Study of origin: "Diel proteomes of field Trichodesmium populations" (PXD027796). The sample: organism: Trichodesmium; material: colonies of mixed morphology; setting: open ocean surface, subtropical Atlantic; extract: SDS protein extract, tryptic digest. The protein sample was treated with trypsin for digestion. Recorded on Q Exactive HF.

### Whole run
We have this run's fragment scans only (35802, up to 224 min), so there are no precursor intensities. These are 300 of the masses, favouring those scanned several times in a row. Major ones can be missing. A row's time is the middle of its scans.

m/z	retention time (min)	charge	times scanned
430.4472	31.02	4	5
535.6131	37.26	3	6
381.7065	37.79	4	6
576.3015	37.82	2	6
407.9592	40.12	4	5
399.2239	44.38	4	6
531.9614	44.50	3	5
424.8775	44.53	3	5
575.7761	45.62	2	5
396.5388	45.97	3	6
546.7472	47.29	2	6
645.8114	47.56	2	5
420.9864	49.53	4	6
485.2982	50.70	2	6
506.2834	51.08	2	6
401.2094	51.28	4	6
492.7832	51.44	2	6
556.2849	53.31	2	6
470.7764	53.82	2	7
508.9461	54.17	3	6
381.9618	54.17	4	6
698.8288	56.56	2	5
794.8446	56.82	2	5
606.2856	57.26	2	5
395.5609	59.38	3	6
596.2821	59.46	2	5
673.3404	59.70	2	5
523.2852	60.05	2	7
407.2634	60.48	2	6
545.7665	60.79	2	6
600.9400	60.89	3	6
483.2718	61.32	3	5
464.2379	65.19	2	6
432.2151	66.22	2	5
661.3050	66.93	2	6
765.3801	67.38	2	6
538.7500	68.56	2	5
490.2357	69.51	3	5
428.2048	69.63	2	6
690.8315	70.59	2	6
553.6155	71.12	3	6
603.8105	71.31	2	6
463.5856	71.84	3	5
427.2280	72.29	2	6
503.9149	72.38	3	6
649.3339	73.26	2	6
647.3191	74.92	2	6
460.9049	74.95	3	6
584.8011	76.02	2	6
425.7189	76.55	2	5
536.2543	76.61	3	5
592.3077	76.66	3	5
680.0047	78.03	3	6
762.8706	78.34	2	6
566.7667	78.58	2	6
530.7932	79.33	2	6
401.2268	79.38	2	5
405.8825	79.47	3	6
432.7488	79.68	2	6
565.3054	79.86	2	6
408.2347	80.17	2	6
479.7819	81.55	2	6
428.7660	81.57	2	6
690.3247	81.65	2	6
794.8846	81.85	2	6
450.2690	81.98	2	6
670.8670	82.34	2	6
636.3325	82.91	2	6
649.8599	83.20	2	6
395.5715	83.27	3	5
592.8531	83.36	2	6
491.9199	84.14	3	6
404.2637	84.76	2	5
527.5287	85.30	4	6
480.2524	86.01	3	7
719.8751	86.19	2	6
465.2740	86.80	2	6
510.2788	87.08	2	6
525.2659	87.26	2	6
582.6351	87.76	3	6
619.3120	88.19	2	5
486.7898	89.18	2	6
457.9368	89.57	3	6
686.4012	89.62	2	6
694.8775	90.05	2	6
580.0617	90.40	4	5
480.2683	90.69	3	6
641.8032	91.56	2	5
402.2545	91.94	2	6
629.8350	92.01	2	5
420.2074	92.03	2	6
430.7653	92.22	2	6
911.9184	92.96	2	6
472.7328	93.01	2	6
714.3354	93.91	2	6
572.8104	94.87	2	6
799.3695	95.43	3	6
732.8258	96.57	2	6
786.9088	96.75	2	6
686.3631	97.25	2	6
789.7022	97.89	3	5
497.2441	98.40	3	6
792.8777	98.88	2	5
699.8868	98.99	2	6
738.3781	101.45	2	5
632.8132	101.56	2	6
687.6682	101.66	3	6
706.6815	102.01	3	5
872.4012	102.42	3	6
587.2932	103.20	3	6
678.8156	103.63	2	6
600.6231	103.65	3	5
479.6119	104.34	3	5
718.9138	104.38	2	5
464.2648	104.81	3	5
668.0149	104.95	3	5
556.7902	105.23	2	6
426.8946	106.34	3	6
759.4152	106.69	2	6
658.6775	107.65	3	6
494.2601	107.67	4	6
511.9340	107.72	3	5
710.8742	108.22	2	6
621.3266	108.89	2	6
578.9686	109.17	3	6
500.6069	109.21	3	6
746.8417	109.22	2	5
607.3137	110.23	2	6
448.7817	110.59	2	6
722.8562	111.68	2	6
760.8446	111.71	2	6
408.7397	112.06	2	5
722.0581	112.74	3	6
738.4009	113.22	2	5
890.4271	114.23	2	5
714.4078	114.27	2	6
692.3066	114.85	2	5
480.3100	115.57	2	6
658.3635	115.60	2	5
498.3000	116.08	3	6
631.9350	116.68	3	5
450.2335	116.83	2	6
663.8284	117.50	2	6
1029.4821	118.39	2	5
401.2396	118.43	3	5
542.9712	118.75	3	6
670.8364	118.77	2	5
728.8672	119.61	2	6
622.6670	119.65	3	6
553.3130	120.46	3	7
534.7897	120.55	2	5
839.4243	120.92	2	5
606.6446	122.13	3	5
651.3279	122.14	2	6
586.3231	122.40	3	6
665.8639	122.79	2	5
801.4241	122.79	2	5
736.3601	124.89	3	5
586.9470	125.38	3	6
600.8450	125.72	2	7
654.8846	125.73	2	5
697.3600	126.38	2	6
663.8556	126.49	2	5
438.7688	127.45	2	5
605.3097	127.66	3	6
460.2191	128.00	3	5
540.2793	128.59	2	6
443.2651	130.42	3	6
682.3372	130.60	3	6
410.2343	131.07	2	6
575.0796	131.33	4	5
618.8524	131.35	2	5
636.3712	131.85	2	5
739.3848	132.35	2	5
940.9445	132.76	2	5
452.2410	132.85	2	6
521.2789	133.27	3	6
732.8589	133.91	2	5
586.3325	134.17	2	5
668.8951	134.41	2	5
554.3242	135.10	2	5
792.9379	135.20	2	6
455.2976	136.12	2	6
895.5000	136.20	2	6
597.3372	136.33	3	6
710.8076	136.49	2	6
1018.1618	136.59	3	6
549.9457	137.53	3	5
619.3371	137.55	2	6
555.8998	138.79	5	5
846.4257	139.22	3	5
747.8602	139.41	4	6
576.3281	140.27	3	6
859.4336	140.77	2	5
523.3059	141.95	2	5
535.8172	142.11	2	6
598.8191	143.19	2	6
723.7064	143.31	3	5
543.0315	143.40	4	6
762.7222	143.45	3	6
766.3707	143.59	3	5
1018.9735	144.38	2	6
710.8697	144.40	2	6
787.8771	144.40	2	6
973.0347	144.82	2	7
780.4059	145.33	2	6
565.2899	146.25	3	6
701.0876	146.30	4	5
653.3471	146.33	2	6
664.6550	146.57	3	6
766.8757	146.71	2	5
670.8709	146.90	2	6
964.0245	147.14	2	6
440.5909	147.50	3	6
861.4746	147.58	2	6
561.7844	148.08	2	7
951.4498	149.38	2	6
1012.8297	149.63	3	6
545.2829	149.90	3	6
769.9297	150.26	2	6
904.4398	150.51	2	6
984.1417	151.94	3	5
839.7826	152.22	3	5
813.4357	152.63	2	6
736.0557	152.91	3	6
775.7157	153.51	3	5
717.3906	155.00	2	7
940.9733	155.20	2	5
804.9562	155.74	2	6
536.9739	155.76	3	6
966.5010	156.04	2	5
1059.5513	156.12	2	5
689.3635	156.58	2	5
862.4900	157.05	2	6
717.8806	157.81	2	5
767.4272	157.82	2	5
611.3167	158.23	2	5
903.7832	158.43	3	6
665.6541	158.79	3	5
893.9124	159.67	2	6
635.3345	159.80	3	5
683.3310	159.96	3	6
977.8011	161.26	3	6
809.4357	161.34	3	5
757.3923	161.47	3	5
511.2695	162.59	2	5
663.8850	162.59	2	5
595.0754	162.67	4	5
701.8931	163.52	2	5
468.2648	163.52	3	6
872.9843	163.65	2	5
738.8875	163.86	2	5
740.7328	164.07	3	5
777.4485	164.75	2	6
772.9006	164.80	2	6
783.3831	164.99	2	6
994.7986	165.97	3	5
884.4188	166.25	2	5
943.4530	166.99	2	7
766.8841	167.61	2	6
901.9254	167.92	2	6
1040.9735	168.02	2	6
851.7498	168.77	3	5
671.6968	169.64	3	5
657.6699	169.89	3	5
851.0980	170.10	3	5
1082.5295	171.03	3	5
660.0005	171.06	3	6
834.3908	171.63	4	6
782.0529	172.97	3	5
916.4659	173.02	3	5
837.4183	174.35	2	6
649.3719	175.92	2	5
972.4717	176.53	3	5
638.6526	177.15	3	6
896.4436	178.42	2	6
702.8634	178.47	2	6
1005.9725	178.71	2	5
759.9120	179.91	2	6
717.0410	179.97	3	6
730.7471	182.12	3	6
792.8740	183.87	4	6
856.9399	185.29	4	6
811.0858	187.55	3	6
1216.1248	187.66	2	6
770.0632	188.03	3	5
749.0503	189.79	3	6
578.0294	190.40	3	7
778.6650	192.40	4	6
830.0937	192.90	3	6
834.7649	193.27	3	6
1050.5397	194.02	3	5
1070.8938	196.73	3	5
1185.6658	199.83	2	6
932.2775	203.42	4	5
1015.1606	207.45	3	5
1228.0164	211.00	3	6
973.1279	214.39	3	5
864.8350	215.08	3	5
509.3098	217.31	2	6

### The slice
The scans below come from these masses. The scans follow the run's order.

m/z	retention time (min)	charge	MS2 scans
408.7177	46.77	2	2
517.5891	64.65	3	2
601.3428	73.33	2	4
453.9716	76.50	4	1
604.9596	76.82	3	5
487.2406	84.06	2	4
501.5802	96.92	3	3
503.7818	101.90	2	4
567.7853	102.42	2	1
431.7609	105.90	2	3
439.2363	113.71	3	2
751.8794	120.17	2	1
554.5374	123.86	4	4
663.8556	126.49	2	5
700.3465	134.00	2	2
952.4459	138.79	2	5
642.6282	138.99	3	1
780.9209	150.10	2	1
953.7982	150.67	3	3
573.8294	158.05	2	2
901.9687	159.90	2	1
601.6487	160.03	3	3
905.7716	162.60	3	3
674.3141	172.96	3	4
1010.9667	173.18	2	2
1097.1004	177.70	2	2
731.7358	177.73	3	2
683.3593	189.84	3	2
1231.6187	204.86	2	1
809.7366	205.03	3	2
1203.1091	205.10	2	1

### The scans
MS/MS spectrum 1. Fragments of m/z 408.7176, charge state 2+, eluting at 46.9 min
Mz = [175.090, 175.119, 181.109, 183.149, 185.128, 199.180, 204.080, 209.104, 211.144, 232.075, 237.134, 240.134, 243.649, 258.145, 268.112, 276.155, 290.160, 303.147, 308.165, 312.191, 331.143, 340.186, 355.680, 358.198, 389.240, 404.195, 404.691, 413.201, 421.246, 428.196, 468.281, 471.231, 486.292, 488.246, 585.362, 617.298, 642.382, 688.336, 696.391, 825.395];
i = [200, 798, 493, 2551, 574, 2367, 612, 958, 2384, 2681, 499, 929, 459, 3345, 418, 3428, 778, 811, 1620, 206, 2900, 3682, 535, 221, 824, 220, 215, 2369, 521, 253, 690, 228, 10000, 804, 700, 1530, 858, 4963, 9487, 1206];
Ion assignments: 276.155 -> y2; 389.240 -> y3; 486.292 -> y4; 243.649 -> y4(2+); 585.362 -> y5; 642.382 -> y6; 232.075 -> b2; 331.143 -> b3; 428.196 -> b4; 258.145 -> y2-18; 468.281 -> y4-18; 204.080 -> a2; 303.147 -> a3; 183.149 -> internal PI-28; 211.144 -> internal PI; 340.186 -> internal PIE
Hits: {"C[+71.0371]GVPIEK": "highly likely"}

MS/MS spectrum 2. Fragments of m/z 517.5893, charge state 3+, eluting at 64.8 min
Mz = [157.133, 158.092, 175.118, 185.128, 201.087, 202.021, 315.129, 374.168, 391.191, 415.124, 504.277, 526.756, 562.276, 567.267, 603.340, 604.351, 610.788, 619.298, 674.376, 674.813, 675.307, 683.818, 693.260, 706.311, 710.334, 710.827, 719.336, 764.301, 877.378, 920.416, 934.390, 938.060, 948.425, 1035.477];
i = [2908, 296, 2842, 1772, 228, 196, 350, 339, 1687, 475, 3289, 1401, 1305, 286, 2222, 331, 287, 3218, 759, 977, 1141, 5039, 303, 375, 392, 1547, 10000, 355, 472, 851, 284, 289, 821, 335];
Ion assignments: no assignments
Hits: unassigned

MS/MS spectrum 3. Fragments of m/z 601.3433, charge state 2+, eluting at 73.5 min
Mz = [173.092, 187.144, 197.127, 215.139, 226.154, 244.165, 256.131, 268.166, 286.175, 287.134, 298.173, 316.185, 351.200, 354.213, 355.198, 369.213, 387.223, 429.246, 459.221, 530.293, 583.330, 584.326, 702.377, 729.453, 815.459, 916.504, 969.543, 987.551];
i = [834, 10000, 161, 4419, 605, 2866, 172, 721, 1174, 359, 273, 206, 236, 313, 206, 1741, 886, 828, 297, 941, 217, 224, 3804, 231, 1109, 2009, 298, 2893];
Ion assignments: 244.165 -> y2; 429.246 -> y4; 530.293 -> y5; 702.377 -> y7; 815.459 -> y8; 916.504 -> y9; 987.551 -> y10; 215.139 -> b2; 286.175 -> b3; 387.223 -> b4; 226.154 -> y2-18; 354.213 -> y3-18; 355.198 -> y3-17; 969.543 -> y10-18; 197.127 -> b2-18; 268.166 -> b3-18; 369.213 -> b4-18; 187.144 -> a2; 173.092 -> internal AT; 287.134 -> internal TGQ; 298.173 -> internal TIT-18; 316.185 -> internal TIT
Hits: {"TLATITATGQPK": "almost certain"}

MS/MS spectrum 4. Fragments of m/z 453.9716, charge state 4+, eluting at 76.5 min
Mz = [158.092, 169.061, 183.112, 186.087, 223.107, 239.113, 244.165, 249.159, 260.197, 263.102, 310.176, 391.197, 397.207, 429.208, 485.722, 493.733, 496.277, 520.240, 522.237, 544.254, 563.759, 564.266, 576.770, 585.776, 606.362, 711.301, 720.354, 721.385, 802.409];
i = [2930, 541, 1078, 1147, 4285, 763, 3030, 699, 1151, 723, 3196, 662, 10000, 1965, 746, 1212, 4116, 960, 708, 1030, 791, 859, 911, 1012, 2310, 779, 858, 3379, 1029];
Ion assignments: 310.176 -> y2; 397.207 -> y3; 496.277 -> y4; 391.197 -> b3; 520.240 -> b4; 720.354 -> b6; 429.208 -> b7(2+); 493.733 -> b8(2+); 544.254 -> b9(2+); 585.776 -> b10-18(2+); 239.113 -> internal TH; 263.102 -> internal FD
Hits: {"KFDEVTHETTEVSYK": "almost certain"}

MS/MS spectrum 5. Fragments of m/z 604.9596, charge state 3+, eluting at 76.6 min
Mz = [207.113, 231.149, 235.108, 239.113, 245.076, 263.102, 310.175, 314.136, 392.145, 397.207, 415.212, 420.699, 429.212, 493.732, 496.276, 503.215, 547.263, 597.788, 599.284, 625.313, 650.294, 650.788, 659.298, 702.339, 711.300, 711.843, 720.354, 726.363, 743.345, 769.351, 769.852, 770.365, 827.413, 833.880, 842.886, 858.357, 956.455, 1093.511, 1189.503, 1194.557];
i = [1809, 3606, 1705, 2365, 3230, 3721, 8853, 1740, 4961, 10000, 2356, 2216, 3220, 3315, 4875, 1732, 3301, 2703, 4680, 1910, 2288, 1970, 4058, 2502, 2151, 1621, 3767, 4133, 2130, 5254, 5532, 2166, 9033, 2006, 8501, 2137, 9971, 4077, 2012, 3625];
The same neutral mass as scan 4, in a different charge state and at about the same time. Recurring here: scan 4's b6, b7(2+), b8(2+), y2, y3 and y4.
Ion assignments: 310.175 -> y2; 397.207 -> y3; 496.276 -> y4; 625.313 -> y5; 726.363 -> y6; 827.413 -> y7; 956.455 -> y8; 1093.511 -> y9; 547.263 -> y9(2+); 1194.557 -> y10; 597.788 -> y10(2+); 711.843 -> y12(2+); 769.351 -> y13(2+); 842.886 -> y14(2+); 720.354 -> b6; 429.212 -> b7(2+); 493.732 -> b8(2+); 659.298 -> b11(2+); 833.880 -> b14(2+); 503.215 -> b4-17; 702.339 -> b6-18; 420.699 -> b7-17(2+); 650.294 -> b11-18(2+); 650.788 -> b11-17(2+); 743.345 -> b13-18(2+); 599.284 -> prec-17(3+); 235.108 -> internal FD-28; 239.113 -> internal TH; 245.076 -> internal DE; 263.102 -> internal FD; 392.145 -> internal FDE; 769.852 -> y13(2+) isotope
Hits: {"KFDEVTHETTEVSYK": "almost certain"}

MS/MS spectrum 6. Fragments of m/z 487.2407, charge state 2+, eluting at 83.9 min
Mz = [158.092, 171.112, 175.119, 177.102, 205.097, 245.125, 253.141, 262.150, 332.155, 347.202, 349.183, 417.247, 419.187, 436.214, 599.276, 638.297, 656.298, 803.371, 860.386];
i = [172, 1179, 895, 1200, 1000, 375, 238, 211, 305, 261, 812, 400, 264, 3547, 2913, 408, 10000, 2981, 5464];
Ion assignments: 175.119 -> y1; 262.150 -> y2; 349.183 -> y3; 436.214 -> y4; 599.276 -> y5; 656.298 -> y6; 803.371 -> y7; 860.386 -> y8; 171.112 -> b2; 158.092 -> y1-17; 245.125 -> y2-17; 332.155 -> y3-17; 419.187 -> y4-17; 177.102 -> internal GF-28; 205.097 -> internal GF
Hits: {"LGFGYSSSR": "almost certain"}

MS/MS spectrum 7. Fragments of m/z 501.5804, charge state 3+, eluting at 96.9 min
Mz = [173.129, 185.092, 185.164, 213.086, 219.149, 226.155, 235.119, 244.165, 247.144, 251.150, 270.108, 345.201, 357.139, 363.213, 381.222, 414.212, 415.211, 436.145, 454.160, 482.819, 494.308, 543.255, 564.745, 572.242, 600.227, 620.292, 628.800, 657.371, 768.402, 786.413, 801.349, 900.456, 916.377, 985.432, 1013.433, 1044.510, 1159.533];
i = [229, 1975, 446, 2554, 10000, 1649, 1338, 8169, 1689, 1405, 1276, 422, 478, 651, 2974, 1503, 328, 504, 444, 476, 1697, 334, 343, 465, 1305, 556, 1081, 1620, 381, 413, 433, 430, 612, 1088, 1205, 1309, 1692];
Ion assignments: 244.165 -> y2; 381.222 -> y3; 494.308 -> y4; 657.371 -> y5; 786.413 -> y6; 900.456 -> y7; 1044.510 -> y9; 1159.533 -> y10; 628.800 -> y11(2+); 247.144 -> b2; 226.155 -> y2-18; 363.213 -> y3-18; 768.402 -> y6-18; 219.149 -> a2; 185.092 -> internal PD-28; 213.086 -> internal PD; 235.119 -> internal HP; 251.150 -> internal LH; 270.108 -> internal PDG; 357.139 -> internal PDGS; 414.212 -> internal YLH; 543.255 -> internal EYLH; 600.227 -> internal PDGSNE
Hits: {"VFPDGSNEYLHPK": "almost certain"}

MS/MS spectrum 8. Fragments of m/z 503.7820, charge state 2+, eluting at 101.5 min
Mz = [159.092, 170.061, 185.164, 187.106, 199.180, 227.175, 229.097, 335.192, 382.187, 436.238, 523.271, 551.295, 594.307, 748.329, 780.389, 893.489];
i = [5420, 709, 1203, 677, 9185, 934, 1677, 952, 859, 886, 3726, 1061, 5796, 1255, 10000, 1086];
Ion assignments: 335.192 -> y3; 436.238 -> y4; 523.271 -> y5; 594.307 -> y6; 780.389 -> y7; 227.175 -> b2; 382.187 -> y7-17(2+); 199.180 -> a2; 159.092 -> imm(W)
Hits: {"LLWASTSTK": "almost certain"}

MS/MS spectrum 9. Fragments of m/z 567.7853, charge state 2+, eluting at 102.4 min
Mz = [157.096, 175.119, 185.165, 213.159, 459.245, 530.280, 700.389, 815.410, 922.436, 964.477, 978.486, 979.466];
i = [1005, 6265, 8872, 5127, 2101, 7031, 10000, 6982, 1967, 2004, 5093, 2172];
Ion assignments: 175.119 -> y1; 459.245 -> y3; 530.280 -> y4; 700.389 -> y6; 815.410 -> y7; 978.486 -> y8; 157.096 -> b2
Hits: {"GVYDGLAFHR": "almost certain"}

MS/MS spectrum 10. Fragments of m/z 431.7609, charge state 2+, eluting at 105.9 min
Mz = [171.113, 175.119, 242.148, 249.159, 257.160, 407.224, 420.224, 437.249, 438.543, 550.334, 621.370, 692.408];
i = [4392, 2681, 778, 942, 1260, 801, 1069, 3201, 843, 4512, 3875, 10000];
Ion assignments: 175.119 -> y1; 437.249 -> y3; 550.334 -> y4; 621.370 -> y5; 692.408 -> y6; 171.113 -> b2; 242.148 -> b3; 257.160 -> y2-17; 420.224 -> y3-17
Hits: {"GIAALYVR": "almost certain"}

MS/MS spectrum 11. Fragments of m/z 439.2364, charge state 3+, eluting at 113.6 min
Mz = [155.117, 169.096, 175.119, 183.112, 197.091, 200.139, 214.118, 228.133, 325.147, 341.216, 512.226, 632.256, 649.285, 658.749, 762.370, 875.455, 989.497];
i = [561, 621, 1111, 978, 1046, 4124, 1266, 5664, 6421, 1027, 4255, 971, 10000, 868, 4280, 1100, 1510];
Ion assignments: 175.119 -> y1; 512.226 -> y3; 649.285 -> y4; 325.147 -> y4(2+); 762.370 -> y5; 875.455 -> y6; 989.497 -> y7; 214.118 -> b2; 632.256 -> y4-17; 197.091 -> b2-17; 200.139 -> internal NL-28; 228.133 -> internal NL; 341.216 -> internal LNL
Hits: {"VNLNLIHC[+71.0371]YR": "more likely than not"}

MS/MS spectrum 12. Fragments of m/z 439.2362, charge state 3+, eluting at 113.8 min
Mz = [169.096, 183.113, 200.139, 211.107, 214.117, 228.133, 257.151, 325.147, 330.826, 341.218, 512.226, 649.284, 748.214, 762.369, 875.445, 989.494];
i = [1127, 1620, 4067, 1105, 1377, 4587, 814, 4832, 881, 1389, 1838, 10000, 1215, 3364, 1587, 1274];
Ion assignments: 512.226 -> y3; 649.284 -> y4; 325.147 -> y4(2+); 762.369 -> y5; 875.445 -> y6; 989.494 -> y7; 214.117 -> b2; 200.139 -> internal NL-28; 228.133 -> internal NL; 341.218 -> internal LNL
Hits: {"VNLNLIHC[+57.0215]YR[+14.0157]": "highly likely"}

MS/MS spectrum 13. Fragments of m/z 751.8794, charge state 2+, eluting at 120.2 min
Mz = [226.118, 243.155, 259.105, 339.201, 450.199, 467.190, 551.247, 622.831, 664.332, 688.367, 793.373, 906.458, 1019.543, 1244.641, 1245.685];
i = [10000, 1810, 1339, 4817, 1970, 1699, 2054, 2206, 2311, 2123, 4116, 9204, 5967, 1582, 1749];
Ion assignments: 450.199 -> y3; 551.247 -> y4; 664.332 -> y5; 793.373 -> y6; 906.458 -> y7; 1019.543 -> y8; 1244.641 -> y10; 622.831 -> y10(2+); 259.105 -> b3; 467.190 -> b5-17; 226.118 -> internal PQ; 339.201 -> internal PQI
Hits: {"SGNPQILELTC[+57.0215]E[+14.0157]K": "highly likely"}

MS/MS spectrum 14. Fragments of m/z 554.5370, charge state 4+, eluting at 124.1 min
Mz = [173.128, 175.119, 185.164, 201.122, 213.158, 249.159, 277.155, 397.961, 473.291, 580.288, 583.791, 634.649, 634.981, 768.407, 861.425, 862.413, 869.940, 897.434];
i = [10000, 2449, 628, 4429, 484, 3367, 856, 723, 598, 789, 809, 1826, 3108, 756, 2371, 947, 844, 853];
Ion assignments: no assignments
Hits: unassigned

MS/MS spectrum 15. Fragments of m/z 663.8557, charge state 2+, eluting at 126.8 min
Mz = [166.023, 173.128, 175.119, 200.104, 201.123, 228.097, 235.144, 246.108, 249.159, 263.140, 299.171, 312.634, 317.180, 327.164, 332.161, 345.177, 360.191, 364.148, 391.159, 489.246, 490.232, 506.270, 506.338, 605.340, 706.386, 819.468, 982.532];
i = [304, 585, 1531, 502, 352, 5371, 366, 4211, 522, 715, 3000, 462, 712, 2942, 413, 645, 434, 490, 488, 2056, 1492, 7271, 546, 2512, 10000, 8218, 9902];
Ion assignments: 175.119 -> y1; 506.270 -> y4; 605.340 -> y5; 706.386 -> y6; 819.468 -> y7; 982.532 -> y8; 246.108 -> b3; 345.177 -> b4; 489.246 -> y4-17; 228.097 -> b3-18; 327.164 -> b4-18; 490.232 -> b5-18; 317.180 -> a4; 173.128 -> internal TV-28; 201.123 -> internal TV; 235.144 -> internal VY-28; 263.140 -> internal VY; 332.161 -> internal PYA; 360.191 -> internal VPY
Hits: {"SGTVYITVPYAR": "almost certain"}

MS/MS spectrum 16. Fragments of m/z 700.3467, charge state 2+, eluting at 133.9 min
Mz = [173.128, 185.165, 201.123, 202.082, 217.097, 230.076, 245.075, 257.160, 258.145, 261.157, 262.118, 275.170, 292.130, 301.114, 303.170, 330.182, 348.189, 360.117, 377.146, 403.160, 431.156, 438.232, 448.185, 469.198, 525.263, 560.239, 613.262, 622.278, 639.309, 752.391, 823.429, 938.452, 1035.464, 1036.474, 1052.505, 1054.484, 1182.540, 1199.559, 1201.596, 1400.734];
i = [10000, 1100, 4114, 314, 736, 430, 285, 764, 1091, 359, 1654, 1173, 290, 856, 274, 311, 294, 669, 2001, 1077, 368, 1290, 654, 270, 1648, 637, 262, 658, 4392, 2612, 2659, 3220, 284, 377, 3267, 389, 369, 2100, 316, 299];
Ion assignments: 275.170 -> y2; 438.232 -> y3; 525.263 -> y4; 639.309 -> y5; 752.391 -> y6; 823.429 -> y7; 938.452 -> y8; 1052.505 -> y9; 1199.559 -> y10; 201.123 -> b2; 348.189 -> b3; 257.160 -> y2-18; 258.145 -> y2-17; 622.278 -> y5-17; 1035.464 -> y9-17; 1182.540 -> y10-17; 330.182 -> b3-18; 560.239 -> b5-17; 173.128 -> a2; 202.082 -> internal NS; 230.076 -> internal ND; 261.157 -> internal LF; 262.118 -> internal FN; 292.130 -> internal YQ; 301.114 -> internal NDA; 377.146 -> internal FND
Hits: {"SLFNDAINSYQK": "almost certain"}

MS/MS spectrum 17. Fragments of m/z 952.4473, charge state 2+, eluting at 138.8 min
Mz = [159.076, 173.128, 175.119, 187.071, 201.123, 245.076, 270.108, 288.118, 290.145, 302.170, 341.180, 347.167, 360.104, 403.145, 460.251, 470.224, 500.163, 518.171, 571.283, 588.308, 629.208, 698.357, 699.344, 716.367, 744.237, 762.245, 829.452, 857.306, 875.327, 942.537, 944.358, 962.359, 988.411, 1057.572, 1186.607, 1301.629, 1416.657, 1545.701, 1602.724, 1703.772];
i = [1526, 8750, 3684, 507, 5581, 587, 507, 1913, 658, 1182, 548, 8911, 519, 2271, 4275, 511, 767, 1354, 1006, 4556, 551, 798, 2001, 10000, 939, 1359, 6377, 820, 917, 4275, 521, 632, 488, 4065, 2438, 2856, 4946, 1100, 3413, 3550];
Ion assignments: 175.119 -> y1; 290.145 -> y2; 347.167 -> y3; 460.251 -> y4; 588.308 -> y5; 716.367 -> y6; 829.452 -> y7; 942.537 -> y8; 1057.572 -> y9; 1186.607 -> y10; 1301.629 -> y11; 1416.657 -> y12; 1545.701 -> y13; 1602.724 -> y14; 1703.772 -> y15; 201.123 -> b2; 302.170 -> b3; 962.359 -> b9; 571.283 -> y5-17; 698.357 -> y6-18; 699.344 -> y6-17; 341.180 -> b4-18; 470.224 -> b5-18; 173.128 -> a2; 159.076 -> internal TG; 187.071 -> internal GE; 245.076 -> internal ED; 270.108 -> internal TGE-18; 288.118 -> internal TGE; 360.104 -> internal EDD; 403.145 -> internal TGED
Hits: {"TVTGEDDEDLIQQIGDR": "almost certain"}

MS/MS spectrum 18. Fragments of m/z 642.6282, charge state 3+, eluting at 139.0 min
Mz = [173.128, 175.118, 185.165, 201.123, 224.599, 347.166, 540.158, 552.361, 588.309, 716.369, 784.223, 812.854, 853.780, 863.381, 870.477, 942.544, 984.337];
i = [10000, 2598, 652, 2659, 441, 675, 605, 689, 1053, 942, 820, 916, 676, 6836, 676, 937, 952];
Ion assignments: 175.118 -> y1; 347.166 -> y3; 588.309 -> y5; 716.369 -> y6; 812.854 -> y14(2+); 863.381 -> y15(2+); 201.123 -> b2; 984.337 -> b9; 173.128 -> a2
Hits: {"TVTGEDDEDLIQQIGDR plus a sodium ion in place of a proton (+21.982 Da), site not determined": "about even"}

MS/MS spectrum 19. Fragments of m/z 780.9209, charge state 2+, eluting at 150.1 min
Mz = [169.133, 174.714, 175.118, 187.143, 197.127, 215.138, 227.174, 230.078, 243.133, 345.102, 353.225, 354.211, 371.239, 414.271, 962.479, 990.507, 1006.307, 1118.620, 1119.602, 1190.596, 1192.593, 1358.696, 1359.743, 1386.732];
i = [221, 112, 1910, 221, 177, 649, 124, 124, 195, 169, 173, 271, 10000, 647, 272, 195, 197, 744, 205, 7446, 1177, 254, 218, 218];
Ion assignments: no assignments
Hits: no confident match

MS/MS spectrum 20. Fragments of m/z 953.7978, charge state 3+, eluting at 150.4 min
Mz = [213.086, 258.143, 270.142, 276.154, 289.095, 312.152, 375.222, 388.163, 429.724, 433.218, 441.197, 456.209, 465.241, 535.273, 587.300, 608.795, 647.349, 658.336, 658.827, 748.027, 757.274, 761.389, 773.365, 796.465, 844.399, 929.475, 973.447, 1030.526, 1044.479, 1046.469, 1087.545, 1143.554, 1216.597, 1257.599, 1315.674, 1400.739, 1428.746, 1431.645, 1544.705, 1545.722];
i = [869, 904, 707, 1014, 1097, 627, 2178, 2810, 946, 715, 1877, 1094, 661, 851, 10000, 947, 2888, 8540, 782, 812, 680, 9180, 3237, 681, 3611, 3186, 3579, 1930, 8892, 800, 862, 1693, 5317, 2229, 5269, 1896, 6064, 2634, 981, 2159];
Ion assignments: no assignments
Hits: no confident match

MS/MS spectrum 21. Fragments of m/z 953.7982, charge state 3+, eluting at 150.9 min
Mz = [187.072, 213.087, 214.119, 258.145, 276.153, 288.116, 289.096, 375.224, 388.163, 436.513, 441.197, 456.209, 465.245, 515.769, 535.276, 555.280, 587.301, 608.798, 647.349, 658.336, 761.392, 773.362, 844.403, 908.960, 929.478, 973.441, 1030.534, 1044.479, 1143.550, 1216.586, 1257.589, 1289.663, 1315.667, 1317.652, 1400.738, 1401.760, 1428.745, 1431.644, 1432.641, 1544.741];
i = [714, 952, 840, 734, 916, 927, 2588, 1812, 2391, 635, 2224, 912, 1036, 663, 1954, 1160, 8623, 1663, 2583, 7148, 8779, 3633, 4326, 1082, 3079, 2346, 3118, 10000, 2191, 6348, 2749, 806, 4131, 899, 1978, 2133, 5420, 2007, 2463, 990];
Ion assignments: no assignments
Hits: not identified

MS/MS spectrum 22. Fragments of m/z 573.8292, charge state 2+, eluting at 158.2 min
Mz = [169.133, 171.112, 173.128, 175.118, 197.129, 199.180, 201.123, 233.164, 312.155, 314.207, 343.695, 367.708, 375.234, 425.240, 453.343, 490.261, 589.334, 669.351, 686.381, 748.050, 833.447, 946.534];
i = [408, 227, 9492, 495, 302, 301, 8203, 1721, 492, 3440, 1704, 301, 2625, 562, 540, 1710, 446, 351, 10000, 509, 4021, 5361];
Ion assignments: 175.118 -> y1; 375.234 -> y3; 490.261 -> y4; 589.334 -> y5; 686.381 -> y6; 343.695 -> y6(2+); 833.447 -> y7; 946.534 -> y8; 201.123 -> b2; 314.207 -> b3; 669.351 -> y6-17; 173.128 -> a2; 169.133 -> internal PV-28; 197.129 -> internal PV; 312.155 -> internal PVD; 425.240 -> internal PVDL
Hits: {"TVLFPVDLSR": "almost certain"}

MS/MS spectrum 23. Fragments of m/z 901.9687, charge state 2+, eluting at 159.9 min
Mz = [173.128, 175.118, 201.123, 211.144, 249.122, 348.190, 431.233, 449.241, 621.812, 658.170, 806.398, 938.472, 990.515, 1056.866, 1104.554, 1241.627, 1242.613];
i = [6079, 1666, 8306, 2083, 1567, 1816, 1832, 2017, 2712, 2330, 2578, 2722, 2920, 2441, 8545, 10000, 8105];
Ion assignments: 175.118 -> y1; 806.398 -> y6; 990.515 -> y8; 1104.554 -> y9; 1241.627 -> y10; 201.123 -> b2; 348.190 -> b3; 449.241 -> b4; 431.233 -> b4-18; 173.128 -> a2; 249.122 -> internal FT
Hits: {"TVFTIHNLAYQGPWR": "almost certain"}

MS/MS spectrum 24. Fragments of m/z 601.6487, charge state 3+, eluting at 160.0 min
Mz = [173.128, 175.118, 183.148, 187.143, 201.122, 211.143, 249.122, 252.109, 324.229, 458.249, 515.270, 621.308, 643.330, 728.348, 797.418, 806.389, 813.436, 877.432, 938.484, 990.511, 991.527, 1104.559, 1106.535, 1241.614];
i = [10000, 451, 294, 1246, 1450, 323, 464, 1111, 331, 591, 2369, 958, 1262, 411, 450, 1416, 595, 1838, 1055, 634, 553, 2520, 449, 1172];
Same neutral mass as scan 23, at another charge and at about the same time. Recurring here: scan 23's b2, y1, y6, y8, y9 and y10.
Ion assignments: 175.118 -> y1; 458.249 -> y3; 515.270 -> y4; 643.330 -> y5; 806.389 -> y6; 877.432 -> y7; 990.511 -> y8; 1104.559 -> y9; 1241.614 -> y10; 621.308 -> y10(2+); 201.122 -> b2; 173.128 -> a2; 249.122 -> internal FT; 252.109 -> internal HN
Hits: {"TVFTIHNLAYQGPWR": "almost certain"}

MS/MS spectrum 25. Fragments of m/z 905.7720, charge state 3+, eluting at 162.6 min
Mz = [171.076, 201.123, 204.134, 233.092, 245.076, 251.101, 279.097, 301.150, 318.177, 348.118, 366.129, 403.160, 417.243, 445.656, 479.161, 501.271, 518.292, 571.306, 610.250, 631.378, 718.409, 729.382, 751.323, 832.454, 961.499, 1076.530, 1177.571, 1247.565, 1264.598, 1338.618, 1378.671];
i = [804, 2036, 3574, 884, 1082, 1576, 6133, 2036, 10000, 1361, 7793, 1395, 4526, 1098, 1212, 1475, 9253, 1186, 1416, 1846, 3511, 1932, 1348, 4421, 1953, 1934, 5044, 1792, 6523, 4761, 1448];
Ion assignments: 204.134 -> y2; 318.177 -> y3; 417.243 -> y4; 518.292 -> y5; 631.378 -> y6; 718.409 -> y7; 832.454 -> y8; 961.499 -> y9; 1076.530 -> y10; 1177.571 -> y11; 1264.598 -> y12; 279.097 -> b2; 366.129 -> b3; 610.250 -> b5; 1338.618 -> b12; 301.150 -> y3-17; 501.271 -> y5-17; 1247.565 -> y12-17; 348.118 -> b3-18; 479.161 -> b4-18; 251.101 -> a2; 201.123 -> internal IS; 245.076 -> internal DE
Hits: {"YDSMLGTLKDVDISTDENSITVNGK": "almost certain"}

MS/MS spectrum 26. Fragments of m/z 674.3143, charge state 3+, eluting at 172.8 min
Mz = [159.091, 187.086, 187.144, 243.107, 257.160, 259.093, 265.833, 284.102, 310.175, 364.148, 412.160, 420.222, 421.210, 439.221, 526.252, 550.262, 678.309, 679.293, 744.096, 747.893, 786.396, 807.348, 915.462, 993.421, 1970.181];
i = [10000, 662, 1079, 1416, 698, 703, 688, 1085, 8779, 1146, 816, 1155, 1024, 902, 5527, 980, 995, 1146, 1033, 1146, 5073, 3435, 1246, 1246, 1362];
Ion assignments: 310.175 -> y2; 439.221 -> y3; 526.252 -> y4; 786.396 -> y6; 257.160 -> b3; 420.222 -> b4; 678.309 -> b6; 807.348 -> b7; 993.421 -> b8; 421.210 -> y3-18; 243.107 -> internal NQ; 259.093 -> internal EE; 364.148 -> internal FSE; 159.091 -> imm(W)
Hits: {"GAKYEEEWNQLFSEYK": "almost certain"}

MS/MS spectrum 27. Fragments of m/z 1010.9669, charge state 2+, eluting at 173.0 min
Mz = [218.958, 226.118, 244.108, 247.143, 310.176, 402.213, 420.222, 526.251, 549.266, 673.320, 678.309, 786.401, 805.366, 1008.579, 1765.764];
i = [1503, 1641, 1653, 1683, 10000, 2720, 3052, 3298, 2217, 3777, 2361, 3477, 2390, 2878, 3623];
The same neutral mass as scan 26, in a different charge state and at about the same time. Shared peaks include that scan's b4, b6, y2, y4 and y6.
Ion assignments: 310.176 -> y2; 526.251 -> y4; 673.320 -> y5; 786.401 -> y6; 420.222 -> b4; 549.266 -> b5; 678.309 -> b6; 402.213 -> b4-18
Hits: {"GAKYEEEWNQLFSEYK": "highly likely"}

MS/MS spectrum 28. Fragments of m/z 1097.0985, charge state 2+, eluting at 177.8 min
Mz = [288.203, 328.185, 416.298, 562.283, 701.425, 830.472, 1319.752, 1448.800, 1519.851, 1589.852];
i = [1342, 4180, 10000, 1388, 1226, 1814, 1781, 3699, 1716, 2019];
Ion assignments: 416.298 -> y3; 701.425 -> y6; 830.472 -> y7; 1589.852 -> y14; 328.185 -> b3
Hits: {"IVDYLAAEFNKVEGIDLRK": "highly likely"}

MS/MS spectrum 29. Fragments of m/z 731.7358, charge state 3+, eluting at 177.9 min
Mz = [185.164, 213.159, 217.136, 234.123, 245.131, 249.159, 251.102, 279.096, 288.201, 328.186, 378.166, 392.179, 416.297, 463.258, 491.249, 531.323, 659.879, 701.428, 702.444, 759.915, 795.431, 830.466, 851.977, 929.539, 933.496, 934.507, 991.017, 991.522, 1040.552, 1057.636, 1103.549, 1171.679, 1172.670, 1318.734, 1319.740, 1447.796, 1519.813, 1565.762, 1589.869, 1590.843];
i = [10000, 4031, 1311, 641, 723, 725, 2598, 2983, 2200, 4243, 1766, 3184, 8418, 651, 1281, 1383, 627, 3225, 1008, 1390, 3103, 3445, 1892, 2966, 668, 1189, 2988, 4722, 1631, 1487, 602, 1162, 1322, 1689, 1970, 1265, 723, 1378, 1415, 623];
Same neutral mass as scan 28, at another charge and at about the same time. Recurring here: that scan's b3, y3, y6, y7 and y14.
Ion assignments: 416.297 -> y3; 531.323 -> y4; 701.428 -> y6; 830.466 -> y7; 929.539 -> y8; 1057.636 -> y9; 1171.679 -> y10; 1318.734 -> y11; 659.879 -> y11(2+); 1447.796 -> y12; 759.915 -> y13(2+); 1589.869 -> y14; 795.431 -> y14(2+); 851.977 -> y15(2+); 933.496 -> y16(2+); 991.017 -> y17(2+); 1040.552 -> y18(2+); 213.159 -> b2; 328.186 -> b3; 491.249 -> b4; 185.164 -> a2; 251.102 -> internal DY-28; 279.096 -> internal DY; 378.166 -> internal VDY; 392.179 -> internal DYL; 991.522 -> y17(2+) isotope; 1319.740 -> y11 isotope
Hits: {"IVDYLAAEFNKVEGIDLRK": "almost certain"}

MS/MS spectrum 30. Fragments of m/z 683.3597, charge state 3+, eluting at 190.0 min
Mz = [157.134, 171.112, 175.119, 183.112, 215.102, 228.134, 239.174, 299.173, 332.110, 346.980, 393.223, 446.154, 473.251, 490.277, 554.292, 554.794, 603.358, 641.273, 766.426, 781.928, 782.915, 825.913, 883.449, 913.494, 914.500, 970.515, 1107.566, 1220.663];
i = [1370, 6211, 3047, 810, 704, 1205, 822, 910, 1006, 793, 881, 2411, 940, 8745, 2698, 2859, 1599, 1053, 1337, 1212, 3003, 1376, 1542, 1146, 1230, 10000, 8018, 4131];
Ion assignments: 175.119 -> y1; 393.223 -> y3; 490.277 -> y4; 603.358 -> y5; 766.426 -> y6; 913.494 -> y7; 970.515 -> y8; 1107.566 -> y9; 554.292 -> y9(2+); 1220.663 -> y10; 825.913 -> y14(2+); 171.112 -> b2; 473.251 -> y4-17; 215.102 -> internal DV; 228.134 -> internal LN; 299.173 -> internal ALN; 332.110 -> internal SED; 446.154 -> internal NSED; 554.794 -> y9(2+) isotope; 914.500 -> y7 isotope
Hits: {"VALNSEDVLHGFYIPAFR": "almost certain"}

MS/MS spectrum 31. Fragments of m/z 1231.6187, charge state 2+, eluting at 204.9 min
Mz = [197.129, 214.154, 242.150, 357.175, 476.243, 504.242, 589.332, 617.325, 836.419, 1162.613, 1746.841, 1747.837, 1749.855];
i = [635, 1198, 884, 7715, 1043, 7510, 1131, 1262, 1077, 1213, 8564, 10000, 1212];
Ion assignments: 836.419 -> y7; 1162.613 -> y10; 1746.841 -> y15; 242.150 -> b2; 357.175 -> b3; 504.242 -> b4; 617.325 -> b5; 214.154 -> a2; 589.332 -> a5; 197.129 -> internal VP; 1747.837 -> y15 isotope
Hits: {"[+57.0215]-ALDFIVPGEWDNLVGFENTIR": "about even"}

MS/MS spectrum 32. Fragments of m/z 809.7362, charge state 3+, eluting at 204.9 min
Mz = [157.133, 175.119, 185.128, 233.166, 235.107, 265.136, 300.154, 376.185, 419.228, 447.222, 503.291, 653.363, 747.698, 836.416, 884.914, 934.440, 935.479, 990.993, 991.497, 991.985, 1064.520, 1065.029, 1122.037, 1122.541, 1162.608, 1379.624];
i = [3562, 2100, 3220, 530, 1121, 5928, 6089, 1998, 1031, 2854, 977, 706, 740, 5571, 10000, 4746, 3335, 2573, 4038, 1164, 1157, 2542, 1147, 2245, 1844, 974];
Ion assignments: 175.119 -> y1; 503.291 -> y4; 836.416 -> y7; 935.479 -> y8; 1162.608 -> y10; 884.914 -> y15(2+); 934.440 -> y16(2+); 990.993 -> y17(2+); 1064.520 -> y18(2+); 1122.037 -> y19(2+); 185.128 -> b2; 300.154 -> b3; 447.222 -> b4; 1379.624 -> b12; 157.133 -> a2; 419.228 -> a4; 376.185 -> internal LDF; 991.497 -> y17(2+) isotope; 1065.029 -> y18(2+) isotope; 1122.541 -> y19(2+) isotope
Hits: {"ALDFIVPGEWDNLVGFENTIR with a sodium ion in place of a proton (+21.982 Da) (unlocalised)": "highly likely"}

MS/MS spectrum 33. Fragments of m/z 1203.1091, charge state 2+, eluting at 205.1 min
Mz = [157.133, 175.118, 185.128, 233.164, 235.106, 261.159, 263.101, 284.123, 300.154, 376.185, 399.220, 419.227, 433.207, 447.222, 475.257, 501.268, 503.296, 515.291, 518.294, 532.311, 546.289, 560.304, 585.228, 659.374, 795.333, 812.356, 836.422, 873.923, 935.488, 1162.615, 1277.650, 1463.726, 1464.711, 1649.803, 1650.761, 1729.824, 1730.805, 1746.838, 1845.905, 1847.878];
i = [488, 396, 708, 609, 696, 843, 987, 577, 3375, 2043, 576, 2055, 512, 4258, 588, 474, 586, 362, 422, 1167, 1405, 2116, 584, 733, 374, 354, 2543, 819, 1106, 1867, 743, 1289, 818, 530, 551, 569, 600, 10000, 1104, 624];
Against scan 32, the neutral mass is about 21.98 Da lighter. The peaks in common include scan 32's b2, b3, b4, y1, y4, y7, y8 and y10. Moved by the same mass, divided by the ion's charge: that scan's y15(2+) to 873.923.
Ion assignments: 175.118 -> y1; 503.296 -> y4; 836.422 -> y7; 935.488 -> y8; 1162.615 -> y10; 1277.650 -> y11; 1463.726 -> y12; 1746.838 -> y15; 873.923 -> y15(2+); 1845.905 -> y16; 185.128 -> b2; 300.154 -> b3; 447.222 -> b4; 560.304 -> b5; 659.374 -> b6; 1729.824 -> y15-17; 157.133 -> a2; 419.227 -> a4; 532.311 -> a5; 233.164 -> internal FI-28; 235.106 -> internal DF-28; 261.159 -> internal FI; 263.101 -> internal DF; 284.123 -> internal PGE; 376.185 -> internal LDF; 433.207 -> internal VGFE; 475.257 -> internal DFIV; 585.228 -> internal PGEWD
Hits: {"ALDFIVPGEWDNLVGFENTIR": "almost certain"}

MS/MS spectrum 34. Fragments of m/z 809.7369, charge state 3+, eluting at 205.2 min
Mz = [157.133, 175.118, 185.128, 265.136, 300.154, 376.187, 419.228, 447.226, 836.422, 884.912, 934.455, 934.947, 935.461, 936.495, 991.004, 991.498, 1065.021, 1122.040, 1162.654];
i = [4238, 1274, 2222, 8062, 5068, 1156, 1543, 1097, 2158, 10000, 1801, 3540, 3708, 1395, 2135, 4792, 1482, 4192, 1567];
Ion assignments: 175.118 -> y1; 836.422 -> y7; 884.912 -> y15(2+); 934.455 -> y16(2+); 991.004 -> y17(2+); 1122.040 -> y19(2+); 185.128 -> b2; 300.154 -> b3; 447.226 -> b4; 157.133 -> a2; 419.228 -> a4; 376.187 -> internal LDF; 991.498 -> y17(2+) isotope
Hits: {"ALDFIVPGEWDNLVGFENTIR and a sodium ion in place of a proton (+21.982 Da), position not fixed by the fragments": "about even"}

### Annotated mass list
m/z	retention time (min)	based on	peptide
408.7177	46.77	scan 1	C[+71.0371]GVPIEK
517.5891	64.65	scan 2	unassigned
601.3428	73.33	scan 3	TLATITATGQPK
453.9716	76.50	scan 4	KFDEVTHETTEVSYK
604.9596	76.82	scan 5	KFDEVTHETTEVSYK
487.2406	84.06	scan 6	LGFGYSSSR
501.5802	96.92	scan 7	VFPDGSNEYLHPK
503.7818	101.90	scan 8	LLWASTSTK
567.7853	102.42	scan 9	GVYDGLAFHR
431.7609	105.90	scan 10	GIAALYVR
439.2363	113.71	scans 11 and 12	VNLNLIHC[+57.0215]YR[+14.0157]
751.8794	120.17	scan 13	SGNPQILELTC[+57.0215]E[+14.0157]K
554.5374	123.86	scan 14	unassigned
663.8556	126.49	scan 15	SGTVYITVPYAR
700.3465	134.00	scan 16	SLFNDAINSYQK
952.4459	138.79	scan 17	TVTGEDDEDLIQQIGDR
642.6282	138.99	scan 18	TVTGEDDEDLIQQIGDR with a sodium ion in place of a proton (+21.982 Da) (unlocalised) (only a guess)
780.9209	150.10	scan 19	unassigned
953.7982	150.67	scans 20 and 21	unassigned
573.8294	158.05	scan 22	TVLFPVDLSR
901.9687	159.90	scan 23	TVFTIHNLAYQGPWR
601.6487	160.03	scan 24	TVFTIHNLAYQGPWR
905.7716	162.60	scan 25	YDSMLGTLKDVDISTDENSITVNGK
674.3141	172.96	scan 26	GAKYEEEWNQLFSEYK
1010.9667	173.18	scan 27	GAKYEEEWNQLFSEYK
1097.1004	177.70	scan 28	IVDYLAAEFNKVEGIDLRK
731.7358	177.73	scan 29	IVDYLAAEFNKVEGIDLRK
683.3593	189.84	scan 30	VALNSEDVLHGFYIPAFR
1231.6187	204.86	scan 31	[+57.0215]-ALDFIVPGEWDNLVGFENTIR (only a guess)
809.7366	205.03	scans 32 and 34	ALDFIVPGEWDNLVGFENTIR plus a sodium ion in place of a proton (+21.982 Da), site not determined
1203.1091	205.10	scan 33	ALDFIVPGEWDNLVGFENTIR